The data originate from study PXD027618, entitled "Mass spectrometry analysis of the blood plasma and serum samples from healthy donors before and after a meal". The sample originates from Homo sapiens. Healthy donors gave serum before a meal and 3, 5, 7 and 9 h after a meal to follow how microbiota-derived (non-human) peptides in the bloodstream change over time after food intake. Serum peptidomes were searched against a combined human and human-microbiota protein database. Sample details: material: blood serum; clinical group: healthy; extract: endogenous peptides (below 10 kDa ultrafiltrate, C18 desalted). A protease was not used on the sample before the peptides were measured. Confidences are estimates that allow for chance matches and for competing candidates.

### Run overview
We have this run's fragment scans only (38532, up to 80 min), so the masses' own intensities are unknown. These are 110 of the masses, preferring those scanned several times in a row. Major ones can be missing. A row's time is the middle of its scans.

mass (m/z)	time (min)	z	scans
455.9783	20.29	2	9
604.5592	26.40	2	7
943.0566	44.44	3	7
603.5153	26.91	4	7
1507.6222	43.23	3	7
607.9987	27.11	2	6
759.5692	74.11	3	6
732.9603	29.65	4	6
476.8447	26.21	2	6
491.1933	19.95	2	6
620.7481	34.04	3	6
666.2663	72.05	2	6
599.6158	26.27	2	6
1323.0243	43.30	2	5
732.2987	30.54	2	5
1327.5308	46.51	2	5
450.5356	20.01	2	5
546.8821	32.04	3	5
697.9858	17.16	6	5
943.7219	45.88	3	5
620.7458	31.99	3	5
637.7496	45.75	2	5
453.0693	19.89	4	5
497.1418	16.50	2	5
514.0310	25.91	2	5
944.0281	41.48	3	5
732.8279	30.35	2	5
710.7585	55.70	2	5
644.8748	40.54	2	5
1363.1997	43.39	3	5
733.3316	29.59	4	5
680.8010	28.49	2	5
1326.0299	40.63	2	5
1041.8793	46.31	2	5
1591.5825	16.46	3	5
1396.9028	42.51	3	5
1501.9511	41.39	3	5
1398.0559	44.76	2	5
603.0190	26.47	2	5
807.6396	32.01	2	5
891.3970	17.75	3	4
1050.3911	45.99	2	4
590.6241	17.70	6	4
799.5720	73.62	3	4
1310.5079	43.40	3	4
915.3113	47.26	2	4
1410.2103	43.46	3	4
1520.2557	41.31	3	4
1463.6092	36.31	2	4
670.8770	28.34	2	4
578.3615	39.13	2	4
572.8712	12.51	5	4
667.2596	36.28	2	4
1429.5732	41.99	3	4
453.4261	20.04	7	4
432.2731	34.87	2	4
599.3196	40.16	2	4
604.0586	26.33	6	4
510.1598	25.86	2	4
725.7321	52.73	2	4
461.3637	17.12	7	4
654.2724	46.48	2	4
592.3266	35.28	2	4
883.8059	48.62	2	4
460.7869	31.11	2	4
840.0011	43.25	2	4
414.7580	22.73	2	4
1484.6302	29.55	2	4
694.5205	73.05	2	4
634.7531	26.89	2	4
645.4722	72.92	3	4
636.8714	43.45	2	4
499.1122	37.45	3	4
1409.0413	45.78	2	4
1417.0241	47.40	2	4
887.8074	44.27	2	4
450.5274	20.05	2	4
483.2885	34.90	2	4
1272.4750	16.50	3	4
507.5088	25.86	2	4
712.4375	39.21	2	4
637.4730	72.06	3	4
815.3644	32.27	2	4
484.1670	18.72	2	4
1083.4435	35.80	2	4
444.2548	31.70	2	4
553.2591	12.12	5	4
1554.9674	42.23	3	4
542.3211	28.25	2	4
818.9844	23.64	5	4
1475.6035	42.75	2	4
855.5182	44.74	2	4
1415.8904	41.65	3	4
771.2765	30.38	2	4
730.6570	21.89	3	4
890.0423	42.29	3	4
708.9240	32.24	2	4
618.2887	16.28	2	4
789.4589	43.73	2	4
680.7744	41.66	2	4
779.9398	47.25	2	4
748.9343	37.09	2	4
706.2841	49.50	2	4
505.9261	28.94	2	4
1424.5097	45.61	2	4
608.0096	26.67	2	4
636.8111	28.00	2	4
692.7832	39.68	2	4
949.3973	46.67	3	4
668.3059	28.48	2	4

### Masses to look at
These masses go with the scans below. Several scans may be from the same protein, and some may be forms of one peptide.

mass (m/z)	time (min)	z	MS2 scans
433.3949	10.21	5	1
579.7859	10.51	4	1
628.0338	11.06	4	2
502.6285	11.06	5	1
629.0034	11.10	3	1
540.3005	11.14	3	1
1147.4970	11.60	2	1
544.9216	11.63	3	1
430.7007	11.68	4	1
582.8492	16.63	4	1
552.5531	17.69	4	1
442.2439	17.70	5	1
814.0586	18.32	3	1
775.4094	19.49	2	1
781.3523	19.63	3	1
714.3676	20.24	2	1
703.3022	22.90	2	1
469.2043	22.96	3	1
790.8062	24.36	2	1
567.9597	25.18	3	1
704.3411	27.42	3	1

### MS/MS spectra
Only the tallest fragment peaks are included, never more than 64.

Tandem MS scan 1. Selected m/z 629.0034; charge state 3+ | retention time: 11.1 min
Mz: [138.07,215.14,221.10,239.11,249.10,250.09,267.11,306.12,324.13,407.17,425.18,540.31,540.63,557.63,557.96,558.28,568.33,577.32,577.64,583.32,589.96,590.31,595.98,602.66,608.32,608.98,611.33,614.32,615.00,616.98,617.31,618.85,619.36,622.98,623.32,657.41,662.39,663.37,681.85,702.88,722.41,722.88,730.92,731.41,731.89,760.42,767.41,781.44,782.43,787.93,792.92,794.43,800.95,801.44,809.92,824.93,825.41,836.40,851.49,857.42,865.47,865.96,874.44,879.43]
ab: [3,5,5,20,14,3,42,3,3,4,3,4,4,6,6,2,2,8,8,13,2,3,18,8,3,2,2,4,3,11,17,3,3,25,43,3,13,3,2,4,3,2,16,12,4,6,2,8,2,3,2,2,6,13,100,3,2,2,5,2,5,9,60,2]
Fragment ions:
215.14 → y2
657.41 → y6
851.49 → y8
662.39 → y12++
730.92 → y13++
781.44 → y14++
540.31 → y15+++
583.32 → y16+++
267.11 → b2
324.13 → b3
425.18 → b4
722.41 → y13-NH3++
800.95 → y15-H2O++
801.44 → y15-NH3++
865.47 → y16-H2O++
865.96 → y16-NH3++
249.10 → b2-H2O
306.12 → b3-H2O
407.17 → b4-H2O
239.11 → a2
623.32 → precursor-NH3+++
Sequence: HEGTHSTKRGHAKSRPV
Confidence: 90%

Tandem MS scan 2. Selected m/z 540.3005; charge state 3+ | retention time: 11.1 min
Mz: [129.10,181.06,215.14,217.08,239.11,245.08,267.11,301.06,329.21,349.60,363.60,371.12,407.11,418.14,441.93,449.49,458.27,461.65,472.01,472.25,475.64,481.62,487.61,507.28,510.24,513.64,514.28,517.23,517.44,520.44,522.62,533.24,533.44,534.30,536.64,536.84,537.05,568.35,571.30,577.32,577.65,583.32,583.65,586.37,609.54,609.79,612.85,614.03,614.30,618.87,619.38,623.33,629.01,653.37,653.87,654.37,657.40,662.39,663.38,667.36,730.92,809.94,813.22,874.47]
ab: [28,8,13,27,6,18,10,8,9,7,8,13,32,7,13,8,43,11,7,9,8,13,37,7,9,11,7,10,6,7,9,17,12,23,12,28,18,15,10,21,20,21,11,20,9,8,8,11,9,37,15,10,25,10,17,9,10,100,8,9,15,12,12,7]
Against scan 1, this peptide measures about 266.11 Da lighter. Recurring here: scan 1's y2, y6, y12++ and y13++.
Fragment ions:
215.14 → y2
458.27 → y4
586.37 → y5
657.40 → y6
329.21 → y6++
568.35 → y10++
618.87 → y11++
662.39 → y12++
441.93 → y12+++
730.92 → y13++
487.61 → y13+++
653.37 → y12-H2O++
653.87 → y12-NH3++
534.30 → precursor-H2O+++
Sequence: GTHSTKRGHAKSRPV
Confidence: 99%

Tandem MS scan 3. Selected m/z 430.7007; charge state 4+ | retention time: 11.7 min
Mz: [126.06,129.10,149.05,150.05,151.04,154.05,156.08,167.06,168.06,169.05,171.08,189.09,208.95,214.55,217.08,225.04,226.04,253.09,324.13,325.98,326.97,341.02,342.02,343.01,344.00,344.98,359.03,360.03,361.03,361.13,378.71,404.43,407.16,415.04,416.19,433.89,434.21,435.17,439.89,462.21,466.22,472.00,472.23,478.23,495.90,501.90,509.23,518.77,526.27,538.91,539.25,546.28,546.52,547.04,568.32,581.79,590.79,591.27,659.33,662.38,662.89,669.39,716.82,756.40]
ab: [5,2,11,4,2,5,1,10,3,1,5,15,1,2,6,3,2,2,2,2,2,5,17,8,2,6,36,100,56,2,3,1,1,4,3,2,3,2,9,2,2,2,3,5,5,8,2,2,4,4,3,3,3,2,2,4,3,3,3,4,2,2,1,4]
Fragment ions:
568.32 → y5
669.39 → y6
756.40 → y7
378.71 → y7++
526.27 → y10++
590.79 → y11++
659.33 → y12++
439.89 → y12+++
478.23 → y13+++
501.90 → y14+++
217.08 → b2
581.79 → y11-H2O++
189.09 → a2
Sequence: SEADHEGTHSTKRGHA
Confidence: 99%

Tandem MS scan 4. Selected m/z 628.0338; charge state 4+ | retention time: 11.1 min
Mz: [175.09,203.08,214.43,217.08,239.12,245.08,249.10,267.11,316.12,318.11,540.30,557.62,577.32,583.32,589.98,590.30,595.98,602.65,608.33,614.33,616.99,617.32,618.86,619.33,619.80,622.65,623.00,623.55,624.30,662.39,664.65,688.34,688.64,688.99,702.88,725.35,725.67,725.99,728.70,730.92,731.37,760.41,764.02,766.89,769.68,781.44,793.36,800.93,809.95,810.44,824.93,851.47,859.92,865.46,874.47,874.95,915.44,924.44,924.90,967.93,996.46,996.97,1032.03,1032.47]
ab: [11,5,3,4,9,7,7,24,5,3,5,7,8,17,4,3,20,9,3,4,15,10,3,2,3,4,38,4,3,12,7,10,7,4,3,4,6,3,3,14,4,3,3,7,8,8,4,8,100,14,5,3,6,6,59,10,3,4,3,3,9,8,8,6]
Fragment ions:
766.89 → y14++
859.92 → y16++
924.44 → y17++
996.46 → y19++
664.65 → y19+++
688.34 → y20+++
769.68 → y22+++
793.36 → y23+++
203.08 → b2
318.11 → b3
915.44 → y17-H2O++
175.09 → a2
Sequence: MADEAGSEADHEGTHSTKRGHAKS
Confidence: 90%

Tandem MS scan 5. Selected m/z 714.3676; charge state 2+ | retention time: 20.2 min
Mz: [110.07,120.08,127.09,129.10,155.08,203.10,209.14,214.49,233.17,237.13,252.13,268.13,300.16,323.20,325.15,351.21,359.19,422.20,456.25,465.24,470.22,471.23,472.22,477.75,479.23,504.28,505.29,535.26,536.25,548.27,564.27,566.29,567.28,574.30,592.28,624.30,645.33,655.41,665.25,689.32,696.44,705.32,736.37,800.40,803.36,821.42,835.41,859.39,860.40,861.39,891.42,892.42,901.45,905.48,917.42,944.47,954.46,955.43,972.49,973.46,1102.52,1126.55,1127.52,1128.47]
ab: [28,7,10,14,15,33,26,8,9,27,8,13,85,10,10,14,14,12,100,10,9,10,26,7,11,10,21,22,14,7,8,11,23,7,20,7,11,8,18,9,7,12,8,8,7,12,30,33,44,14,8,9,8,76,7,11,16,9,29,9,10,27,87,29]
Fragment ions:
359.19 → y4
456.25 → y5
237.13 → b2
465.24 → b4
566.29 → b5
800.40 → b7
901.45 → b8
972.49 → b9
548.27 → b5-H2O
645.33 → b6-H2O
954.46 → b9-H2O
477.75 → b9-H2O++
209.14 → a2
252.13 → PPG internal
110.07 → imm(H)
Sequence: HVEVTPHTAPPGVS
Confidence: 99%

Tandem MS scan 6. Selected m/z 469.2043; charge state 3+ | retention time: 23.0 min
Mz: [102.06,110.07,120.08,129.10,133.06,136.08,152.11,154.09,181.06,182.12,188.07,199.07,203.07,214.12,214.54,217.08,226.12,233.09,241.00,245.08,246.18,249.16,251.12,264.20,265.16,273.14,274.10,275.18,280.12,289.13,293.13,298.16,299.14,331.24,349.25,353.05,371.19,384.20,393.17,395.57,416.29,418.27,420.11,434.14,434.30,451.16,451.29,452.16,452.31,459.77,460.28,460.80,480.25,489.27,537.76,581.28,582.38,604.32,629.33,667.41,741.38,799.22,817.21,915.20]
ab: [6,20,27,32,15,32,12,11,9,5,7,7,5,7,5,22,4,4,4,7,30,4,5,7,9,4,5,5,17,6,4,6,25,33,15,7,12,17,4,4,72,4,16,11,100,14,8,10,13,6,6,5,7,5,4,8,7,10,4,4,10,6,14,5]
Fragment ions:
604.32 → y5
741.38 → y6
371.19 → y6++
480.25 → y8++
537.76 → y9++
581.28 → y10++
245.08 → b2
217.08 → a2
102.06 → imm(E)
110.07 → imm(H)
120.08 → imm(F)
Sequence: DESDAFHDNLRS
Confidence: 99%

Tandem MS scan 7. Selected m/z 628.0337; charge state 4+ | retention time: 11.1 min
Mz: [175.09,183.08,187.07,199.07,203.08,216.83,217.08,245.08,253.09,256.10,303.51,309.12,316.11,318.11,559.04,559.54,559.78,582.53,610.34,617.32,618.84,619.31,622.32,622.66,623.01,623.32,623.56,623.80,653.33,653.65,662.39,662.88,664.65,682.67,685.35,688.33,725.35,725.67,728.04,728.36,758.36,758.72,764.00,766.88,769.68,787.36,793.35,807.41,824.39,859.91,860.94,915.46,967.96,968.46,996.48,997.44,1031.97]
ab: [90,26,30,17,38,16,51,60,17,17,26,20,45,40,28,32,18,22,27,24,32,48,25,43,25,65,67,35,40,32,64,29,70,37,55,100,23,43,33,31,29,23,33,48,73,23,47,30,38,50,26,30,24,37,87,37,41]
The same precursor as scan 4 and at about the same time. The peaks in common include scan 4's b3, y14++, y16++, y19++, y19+++, y20+++, y22+++ and y23+++.
Fragment ions:
766.88 → y14++
824.39 → y15++
859.91 → y16++
967.96 → y18++
996.48 → y19++
664.65 → y19+++
1031.97 → y20++
688.33 → y20+++
769.68 → y22+++
793.35 → y23+++
203.08 → b2
318.11 → b3
758.36 → y14-NH3++
997.44 → b19-NH3++
175.09 → a2
316.11 → ADE internal
968.46 → y18++ isotope
Sequence: MADEAGSEADHEGTHSTKRGHAKS
Confidence: 90%

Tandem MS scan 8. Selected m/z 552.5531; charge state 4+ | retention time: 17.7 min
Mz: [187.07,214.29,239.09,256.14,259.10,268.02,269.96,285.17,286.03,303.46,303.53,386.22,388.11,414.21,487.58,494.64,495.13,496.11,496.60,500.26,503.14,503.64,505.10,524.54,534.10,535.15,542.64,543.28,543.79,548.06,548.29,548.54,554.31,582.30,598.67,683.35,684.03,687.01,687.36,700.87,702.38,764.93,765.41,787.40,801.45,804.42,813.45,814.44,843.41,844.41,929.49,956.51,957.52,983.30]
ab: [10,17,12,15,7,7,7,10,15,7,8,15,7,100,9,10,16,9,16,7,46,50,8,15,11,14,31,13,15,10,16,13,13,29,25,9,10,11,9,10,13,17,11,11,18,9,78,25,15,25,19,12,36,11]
Fragment ions:
702.38 → y6
801.45 → y7
700.87 → y12++
764.93 → y13++
813.45 → y14++
542.64 → y14+++
598.67 → y16+++
285.17 → b2
414.21 → b3
256.14 → b4++
582.30 → b5
386.22 → a3
554.31 → a5
548.29 → precursor-NH3++++
548.54 → precursor-NH3++++ isotope
Sequence: RQEPAPKDREAKVERPSTL
Confidence: 90%

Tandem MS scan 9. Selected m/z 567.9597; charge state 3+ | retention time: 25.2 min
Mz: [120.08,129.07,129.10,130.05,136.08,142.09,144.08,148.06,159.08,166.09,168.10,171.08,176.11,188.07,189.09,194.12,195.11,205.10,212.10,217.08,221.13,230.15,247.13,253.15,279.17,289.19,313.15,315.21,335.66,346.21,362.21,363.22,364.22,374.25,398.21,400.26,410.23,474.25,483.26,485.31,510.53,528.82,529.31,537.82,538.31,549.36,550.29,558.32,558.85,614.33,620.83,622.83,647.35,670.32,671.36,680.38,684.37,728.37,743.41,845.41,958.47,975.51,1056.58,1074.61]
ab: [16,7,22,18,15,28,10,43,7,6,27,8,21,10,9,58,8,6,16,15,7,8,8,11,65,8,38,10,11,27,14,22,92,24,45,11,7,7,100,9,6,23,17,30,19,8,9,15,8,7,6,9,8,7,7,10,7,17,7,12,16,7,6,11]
Fragment ions:
148.06 → y1
247.13 → y2
743.41 → y13++
217.08 → b2
845.41 → b7
958.47 → b8
622.83 → b11++
671.36 → b12++
728.37 → b13++
130.05 → y1-H2O
684.37 → y12-NH3++
614.33 → b11-NH3++
189.09 → a2
Sequence: TDTERLELKASPNVE
Confidence: 99%

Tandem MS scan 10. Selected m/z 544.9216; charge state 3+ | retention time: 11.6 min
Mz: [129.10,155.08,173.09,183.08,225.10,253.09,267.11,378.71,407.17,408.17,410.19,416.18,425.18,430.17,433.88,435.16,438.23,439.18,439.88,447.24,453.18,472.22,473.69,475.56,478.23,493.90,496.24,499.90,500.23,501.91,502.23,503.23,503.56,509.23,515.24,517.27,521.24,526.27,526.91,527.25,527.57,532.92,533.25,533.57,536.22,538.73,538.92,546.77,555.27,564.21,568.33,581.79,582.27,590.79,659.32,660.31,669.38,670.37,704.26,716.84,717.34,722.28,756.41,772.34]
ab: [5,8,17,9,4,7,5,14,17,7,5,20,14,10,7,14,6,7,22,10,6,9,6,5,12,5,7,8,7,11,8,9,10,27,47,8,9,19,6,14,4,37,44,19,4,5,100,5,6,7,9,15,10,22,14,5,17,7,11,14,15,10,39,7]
Against scan 3, this peptide measures about 87.03 Da lighter. The peaks in common include scan 3's y7, y7++, y10++, y11++, y12++, y12+++, y13+++ and y14+++.
Fragment ions:
568.33 → y5
669.38 → y6
756.41 → y7
378.71 → y7++
447.24 → y8++
526.27 → y10++
590.79 → y11++
659.32 → y12++
439.88 → y12+++
716.84 → y13++
478.23 → y13+++
501.91 → y14+++
453.18 → b4
438.23 → y8-H2O++
517.27 → y10-H2O++
581.79 → y11-H2O++
582.27 → y11-NH3++
183.08 → b2-H2O
435.16 → b4-H2O
564.21 → b5-H2O
722.28 → b7-H2O
430.17 → b8-H2O++
473.69 → b9-H2O++
173.09 → a2
425.18 → a4
538.92 → precursor-H2O+++
225.10 → HS internal
253.09 → DH internal
267.11 → HE internal
717.34 → y13++ isotope
Sequence: EADHEGTHSTKRGHA
Confidence: 99%

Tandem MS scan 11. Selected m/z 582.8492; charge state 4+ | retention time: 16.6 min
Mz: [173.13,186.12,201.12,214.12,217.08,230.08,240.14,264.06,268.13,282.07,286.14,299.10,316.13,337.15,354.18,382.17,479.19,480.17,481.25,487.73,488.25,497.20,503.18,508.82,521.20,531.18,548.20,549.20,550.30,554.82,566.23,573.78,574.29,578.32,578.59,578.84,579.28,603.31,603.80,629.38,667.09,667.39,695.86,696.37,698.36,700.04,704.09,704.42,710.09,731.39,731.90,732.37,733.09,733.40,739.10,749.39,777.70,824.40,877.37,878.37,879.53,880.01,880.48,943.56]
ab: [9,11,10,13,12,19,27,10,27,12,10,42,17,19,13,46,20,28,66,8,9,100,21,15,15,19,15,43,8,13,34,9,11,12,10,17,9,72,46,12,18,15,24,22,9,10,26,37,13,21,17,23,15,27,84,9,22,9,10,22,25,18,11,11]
Fragment ions:
704.42 → y6
508.82 → y8++
879.53 → y15++
943.56 → y16++
629.38 → y16+++
667.09 → y17+++
710.09 → y18+++
739.10 → y19+++
201.12 → b2
217.08 → y2-NH3
173.13 → a2
578.59 → precursor-NH3++++
578.84 → precursor-NH3++++ isotope
Sequence: ISELKAEAVKKDRRKKLTQS
Confidence: 90%

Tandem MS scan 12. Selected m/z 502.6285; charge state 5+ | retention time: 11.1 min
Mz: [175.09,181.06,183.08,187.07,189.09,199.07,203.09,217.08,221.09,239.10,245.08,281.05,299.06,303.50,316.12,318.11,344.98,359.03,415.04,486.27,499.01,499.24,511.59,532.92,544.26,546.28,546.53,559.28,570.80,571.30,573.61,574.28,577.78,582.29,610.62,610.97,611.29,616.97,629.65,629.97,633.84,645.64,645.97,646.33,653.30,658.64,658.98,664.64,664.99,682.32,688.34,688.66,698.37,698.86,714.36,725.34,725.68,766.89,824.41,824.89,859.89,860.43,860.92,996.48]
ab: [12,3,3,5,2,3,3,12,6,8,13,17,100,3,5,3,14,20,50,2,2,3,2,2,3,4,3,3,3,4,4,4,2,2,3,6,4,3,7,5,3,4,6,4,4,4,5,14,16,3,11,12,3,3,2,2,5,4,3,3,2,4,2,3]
Same neutral mass as scan 4, in a different charge state and at about the same time. The peaks in common include that scan's b2, b3, y14++ and y19+++.
Fragment ions:
486.27 → y9++
633.84 → y12++
698.37 → y13++
766.89 → y14++
511.59 → y14+++
824.41 → y15++
573.61 → y16+++
645.64 → y18+++
996.48 → y19++
664.64 → y19+++
203.09 → b2
318.11 → b3
175.09 → a2
Sequence: MADEAGSEADHEGTHSTKRGHAKS
Confidence: 90%

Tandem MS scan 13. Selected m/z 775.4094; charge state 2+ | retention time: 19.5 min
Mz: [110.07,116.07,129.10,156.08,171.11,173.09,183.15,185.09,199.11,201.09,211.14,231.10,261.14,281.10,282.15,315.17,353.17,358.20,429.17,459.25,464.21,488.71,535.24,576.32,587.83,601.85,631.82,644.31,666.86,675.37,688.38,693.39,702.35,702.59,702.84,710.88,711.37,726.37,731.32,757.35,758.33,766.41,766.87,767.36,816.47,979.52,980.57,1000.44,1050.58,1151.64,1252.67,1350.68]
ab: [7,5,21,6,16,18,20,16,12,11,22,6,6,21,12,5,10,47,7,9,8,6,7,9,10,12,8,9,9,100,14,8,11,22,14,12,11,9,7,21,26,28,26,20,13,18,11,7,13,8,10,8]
Fragment ions:
261.14 → y2
358.20 → y3
688.38 → y6
816.47 → y7
1050.58 → y9
1151.64 → y10
576.32 → y10++
1252.67 → y11
675.37 → y12++
710.88 → y13++
201.09 → b2
666.86 → y12-NH3++
173.09 → a2
766.41 → precursor-H2O++
Sequence: EAPTTAYKKTTPIE
Confidence: 99%

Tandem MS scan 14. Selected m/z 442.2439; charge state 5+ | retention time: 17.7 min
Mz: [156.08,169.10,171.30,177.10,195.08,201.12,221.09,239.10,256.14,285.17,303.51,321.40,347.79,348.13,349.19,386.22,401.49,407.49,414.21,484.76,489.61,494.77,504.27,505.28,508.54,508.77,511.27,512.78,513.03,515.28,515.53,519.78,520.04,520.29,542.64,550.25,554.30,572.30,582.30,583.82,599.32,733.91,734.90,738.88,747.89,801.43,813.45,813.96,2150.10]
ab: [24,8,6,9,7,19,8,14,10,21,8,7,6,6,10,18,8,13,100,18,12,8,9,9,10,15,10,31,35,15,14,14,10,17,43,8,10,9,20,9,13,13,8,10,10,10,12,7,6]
Same neutral mass as scan 8, in a different charge state and at about the same time. The peaks in common include scan 8's b2, b3, b4++, b5, y7, y14++ and y14+++.
Fragment ions:
801.43 → y7
813.45 → y14++
542.64 → y14+++
285.17 → b2
414.21 → b3
511.27 → b4
256.14 → b4++
582.30 → b5
386.22 → a3
Sequence: RQEPAPKDREAKVERPSTL
Confidence: 90%

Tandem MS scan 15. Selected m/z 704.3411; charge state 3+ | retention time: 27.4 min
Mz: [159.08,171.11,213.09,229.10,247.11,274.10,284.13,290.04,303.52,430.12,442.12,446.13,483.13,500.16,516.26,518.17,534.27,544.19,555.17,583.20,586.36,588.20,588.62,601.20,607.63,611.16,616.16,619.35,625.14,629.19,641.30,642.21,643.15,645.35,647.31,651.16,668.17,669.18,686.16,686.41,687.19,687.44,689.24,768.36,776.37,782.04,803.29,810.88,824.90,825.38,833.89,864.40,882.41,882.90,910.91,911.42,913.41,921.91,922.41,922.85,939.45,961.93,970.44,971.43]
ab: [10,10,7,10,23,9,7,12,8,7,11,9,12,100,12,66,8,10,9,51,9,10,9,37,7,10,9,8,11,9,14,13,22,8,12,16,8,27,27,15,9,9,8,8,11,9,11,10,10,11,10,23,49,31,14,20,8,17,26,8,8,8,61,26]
Fragment ions: nothing assigned
Sequence: none found

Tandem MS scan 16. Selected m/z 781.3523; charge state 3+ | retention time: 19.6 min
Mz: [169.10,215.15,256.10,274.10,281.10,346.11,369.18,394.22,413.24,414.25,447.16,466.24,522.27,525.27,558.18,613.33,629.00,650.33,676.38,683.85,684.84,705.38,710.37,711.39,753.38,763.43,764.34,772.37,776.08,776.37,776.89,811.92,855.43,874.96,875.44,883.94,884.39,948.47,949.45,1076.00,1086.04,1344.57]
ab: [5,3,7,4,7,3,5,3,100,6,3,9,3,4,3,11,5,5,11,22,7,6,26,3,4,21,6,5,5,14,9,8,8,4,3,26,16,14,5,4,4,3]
Fragment ions:
811.92 → y16++
855.43 → y17++
883.94 → y18++
346.11 → b3
447.16 → b4
1076.00 → y22-H2O++
Sequence: (ac)-MDGTEGSAGQPGPAERSHRSSVS
Confidence: 90%

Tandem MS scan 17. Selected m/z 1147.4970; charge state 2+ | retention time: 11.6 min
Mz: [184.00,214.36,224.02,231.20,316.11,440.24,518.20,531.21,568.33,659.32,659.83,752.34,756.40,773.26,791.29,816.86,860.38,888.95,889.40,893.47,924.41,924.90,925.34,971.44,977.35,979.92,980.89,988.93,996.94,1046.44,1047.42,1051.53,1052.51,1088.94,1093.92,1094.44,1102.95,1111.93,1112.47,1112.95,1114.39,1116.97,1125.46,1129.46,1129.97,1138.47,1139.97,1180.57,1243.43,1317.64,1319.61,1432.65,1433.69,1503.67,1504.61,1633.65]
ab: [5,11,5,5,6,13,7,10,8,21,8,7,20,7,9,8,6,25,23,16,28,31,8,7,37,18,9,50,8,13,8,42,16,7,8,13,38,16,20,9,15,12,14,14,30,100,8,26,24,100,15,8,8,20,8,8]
Compared with scan 7, this peptide measures about 215.13 Da lighter. Moved by the same mass, divided by the ion's charge: scan 7's y14++ to 659.32 (y12++ here), y16++ to 752.34 (y14++ here), y18++ to 860.38 (y16++ here), y20++ to 924.41 (y18++ here).
Fragment ions:
440.24 → y4
568.33 → y5
756.40 → y7
893.47 → y8
1051.53 → y10
1180.57 → y11
1317.64 → y12
659.32 → y12++
1432.65 → y13
1503.67 → y14
752.34 → y14++
816.86 → y15++
860.38 → y16++
924.41 → y18++
988.93 → y19++
1046.44 → y20++
518.20 → b5
791.29 → b8
977.35 → b10
1114.39 → b11
1243.43 → b12
1102.95 → b21++
979.92 → y19-H2O++
773.26 → b8-H2O
996.94 → b19-H2O++
1094.44 → b21-NH3++
1138.47 → precursor-H2O++
316.11 → ADE internal
Sequence: MADEAGSEADHEGTHSTKRGHA
Confidence: 99%

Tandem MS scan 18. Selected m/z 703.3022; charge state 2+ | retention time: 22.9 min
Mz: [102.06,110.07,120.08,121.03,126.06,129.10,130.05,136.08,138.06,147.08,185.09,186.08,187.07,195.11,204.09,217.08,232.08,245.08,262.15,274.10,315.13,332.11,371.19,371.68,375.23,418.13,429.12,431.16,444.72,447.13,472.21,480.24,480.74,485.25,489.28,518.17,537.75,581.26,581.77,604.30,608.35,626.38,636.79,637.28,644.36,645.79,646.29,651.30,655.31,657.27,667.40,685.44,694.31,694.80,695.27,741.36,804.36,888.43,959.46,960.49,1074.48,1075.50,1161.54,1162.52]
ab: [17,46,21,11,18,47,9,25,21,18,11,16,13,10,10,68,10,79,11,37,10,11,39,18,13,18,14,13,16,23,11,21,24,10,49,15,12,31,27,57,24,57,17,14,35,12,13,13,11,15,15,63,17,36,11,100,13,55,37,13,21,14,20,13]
Same neutral mass as scan 6, at another charge and at about the same time. The peaks in common include that scan's b2, y5, y6, y6++, y8++, y9++ and y10++.
Fragment ions:
262.15 → y2
375.23 → y3
489.28 → y4
604.30 → y5
741.36 → y6
371.19 → y6++
888.43 → y7
444.72 → y7++
959.46 → y8
480.24 → y8++
1074.48 → y9
537.75 → y9++
1161.54 → y10
581.26 → y10++
645.79 → y11++
245.08 → b2
332.11 → b3
447.13 → b4
518.17 → b5
636.79 → y11-H2O++
637.28 → y11-NH3++
429.12 → b4-H2O
217.08 → a2
694.80 → precursor-NH3++
187.07 → DA internal
102.06 → imm(E)
110.07 → imm(H)
120.08 → imm(F)
480.74 → y8++ isotope
646.29 → y11++ isotope
Sequence: DESDAFHDNLRS
Confidence: 99%

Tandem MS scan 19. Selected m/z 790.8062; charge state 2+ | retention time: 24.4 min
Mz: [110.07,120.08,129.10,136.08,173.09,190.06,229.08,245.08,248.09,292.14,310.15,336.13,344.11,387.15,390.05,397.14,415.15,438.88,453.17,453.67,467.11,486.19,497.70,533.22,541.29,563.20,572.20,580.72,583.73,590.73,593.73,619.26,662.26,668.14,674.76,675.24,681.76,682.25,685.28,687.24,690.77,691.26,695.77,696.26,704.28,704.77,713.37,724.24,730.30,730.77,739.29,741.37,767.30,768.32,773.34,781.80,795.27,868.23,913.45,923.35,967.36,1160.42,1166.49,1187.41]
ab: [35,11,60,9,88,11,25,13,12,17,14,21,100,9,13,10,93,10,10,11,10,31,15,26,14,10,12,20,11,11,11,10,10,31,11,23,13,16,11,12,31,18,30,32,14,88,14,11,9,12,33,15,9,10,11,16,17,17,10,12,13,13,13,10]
Fragment ions: nothing assigned
Sequence: not identified

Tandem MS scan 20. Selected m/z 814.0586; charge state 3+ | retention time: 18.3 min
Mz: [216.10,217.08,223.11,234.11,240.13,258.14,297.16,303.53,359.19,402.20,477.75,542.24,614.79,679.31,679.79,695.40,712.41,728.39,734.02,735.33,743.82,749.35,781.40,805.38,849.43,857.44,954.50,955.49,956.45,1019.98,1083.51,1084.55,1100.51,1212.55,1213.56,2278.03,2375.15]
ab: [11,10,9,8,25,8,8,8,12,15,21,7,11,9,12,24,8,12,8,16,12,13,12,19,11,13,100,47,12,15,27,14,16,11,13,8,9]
Fragment ions:
234.11 → y2
402.20 → y4
728.39 → y7
857.44 → y8
954.50 → y9
477.75 → y9++
258.14 → b2
359.19 → b3
1100.51 → b10
614.79 → b11++
679.31 → b12++
743.82 → b13++
1019.98 → b18++
216.10 → y2-H2O
217.08 → y2-NH3
240.13 → b2-H2O
1083.51 → b10-NH3
735.33 → b13-NH3++
Sequence: EKTPKDESANQEEPEARVPAQS
Confidence: 90%

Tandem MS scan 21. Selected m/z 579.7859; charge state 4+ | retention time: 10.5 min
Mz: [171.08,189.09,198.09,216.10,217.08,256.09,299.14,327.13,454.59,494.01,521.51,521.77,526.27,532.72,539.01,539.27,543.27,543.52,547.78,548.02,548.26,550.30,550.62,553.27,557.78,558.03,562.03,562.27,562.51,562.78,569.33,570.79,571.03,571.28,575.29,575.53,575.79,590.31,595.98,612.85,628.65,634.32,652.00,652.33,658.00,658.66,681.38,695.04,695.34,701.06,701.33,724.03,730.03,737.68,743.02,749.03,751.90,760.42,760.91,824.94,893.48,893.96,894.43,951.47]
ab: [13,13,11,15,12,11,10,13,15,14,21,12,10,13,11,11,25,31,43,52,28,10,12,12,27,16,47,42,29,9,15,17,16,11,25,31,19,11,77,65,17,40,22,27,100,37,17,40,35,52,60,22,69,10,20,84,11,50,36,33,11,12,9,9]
Fragment ions:
569.33 → y10++
612.85 → y11++
681.38 → y12++
454.59 → y12+++
760.42 → y14++
824.94 → y15++
550.30 → y15+++
893.48 → y16++
595.98 → y16+++
634.32 → y17+++
658.00 → y18+++
730.03 → y20+++
749.03 → y21+++
562.03 → y21++++
216.10 → b3
751.90 → y14-NH3++
198.09 → b3-H2O
327.13 → b4-H2O
575.53 → precursor-NH3++++
575.79 → precursor-NH3++++ isotope
Sequence: AGSEADHEGTHSTKRGHAKSRP
Confidence: 99%

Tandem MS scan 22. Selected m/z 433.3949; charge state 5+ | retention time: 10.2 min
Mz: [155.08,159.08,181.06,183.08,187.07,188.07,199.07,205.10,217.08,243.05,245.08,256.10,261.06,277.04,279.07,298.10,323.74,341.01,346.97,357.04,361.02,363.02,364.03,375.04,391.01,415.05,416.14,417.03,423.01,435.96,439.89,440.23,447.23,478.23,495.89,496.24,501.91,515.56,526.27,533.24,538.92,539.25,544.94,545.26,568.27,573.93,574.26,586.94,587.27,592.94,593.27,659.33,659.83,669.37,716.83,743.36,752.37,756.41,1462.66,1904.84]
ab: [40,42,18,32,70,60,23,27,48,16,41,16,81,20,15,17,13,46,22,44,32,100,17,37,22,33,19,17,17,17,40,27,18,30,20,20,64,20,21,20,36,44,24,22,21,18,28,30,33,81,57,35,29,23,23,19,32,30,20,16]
Compared with scan 17, this peptide measures about 131.04 Da lighter. Shared peaks include that scan's y4, y7 and y12++.
Fragment ions:
440.23 → y4
669.37 → y6
756.41 → y7
447.23 → y8++
526.27 → y10++
659.33 → y12++
439.89 → y12+++
716.83 → y13++
478.23 → y13+++
752.37 → y14++
501.91 → y14+++
573.93 → y16+++
592.94 → y17+++
187.07 → b2
743.36 → y14-H2O++
298.10 → b3-H2O
159.08 → a2
574.26 → y16+++ isotope
Sequence: ADEAGSEADHEGTHSTKRGHA
Confidence: 99%

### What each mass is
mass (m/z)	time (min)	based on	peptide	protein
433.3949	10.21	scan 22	ADEAGSEADHEGTHSTKRGHA	FGA
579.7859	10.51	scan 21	AGSEADHEGTHSTKRGHAKSRP	FGA
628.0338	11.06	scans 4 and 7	MADEAGSEADHEGTHSTKRGHAKS	FGA
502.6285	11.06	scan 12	MADEAGSEADHEGTHSTKRGHAKS	FGA
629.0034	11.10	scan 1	HEGTHSTKRGHAKSRPV	FGA
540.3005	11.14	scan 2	GTHSTKRGHAKSRPV	FGA
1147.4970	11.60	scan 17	MADEAGSEADHEGTHSTKRGHA	FGA
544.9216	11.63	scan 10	EADHEGTHSTKRGHA	FGA
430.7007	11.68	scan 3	SEADHEGTHSTKRGHA	FGA
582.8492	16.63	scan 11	ISELKAEAVKKDRRKKLTQS	IGFBP5
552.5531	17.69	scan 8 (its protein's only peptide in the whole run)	RQEPAPKDREAKVERPSTL	C1orf198 (rests on one peptide)
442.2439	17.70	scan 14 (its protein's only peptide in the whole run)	RQEPAPKDREAKVERPSTL	C1orf198 (rests on one peptide)
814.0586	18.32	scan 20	EKTPKDESANQEEPEARVPAQS	VASP
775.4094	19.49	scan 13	EAPTTAYKKTTPIE	HCLS1
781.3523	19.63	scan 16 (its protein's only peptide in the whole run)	(ac)-MDGTEGSAGQPGPAERSHRSSVS	FRMD8 (rests on one peptide)
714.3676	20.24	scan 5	HVEVTPHTAPPGVS	LRBA
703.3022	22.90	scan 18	DESDAFHDNLRS	SRGN
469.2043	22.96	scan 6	DESDAFHDNLRS	SRGN
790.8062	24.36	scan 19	unlabelled	-
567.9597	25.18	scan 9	TDTERLELKASPNVE	LRBA
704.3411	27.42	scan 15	unlabelled	-

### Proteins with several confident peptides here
- Scans 1, 2, 3, 4, 7, 10, 12, 17, 21 and 22: 8 peptides of Fibrinogen alpha chain (FGA, P02671). These scans cover residues 603-629 of its 866 residues.
- Scans 5 and 9: 2 peptides of Lipopolysaccharide-responsive and beige-like anchor protein (LRBA, P50851). These scans cover residues 1251-1265 and 1618-1631 of its 2863 residues.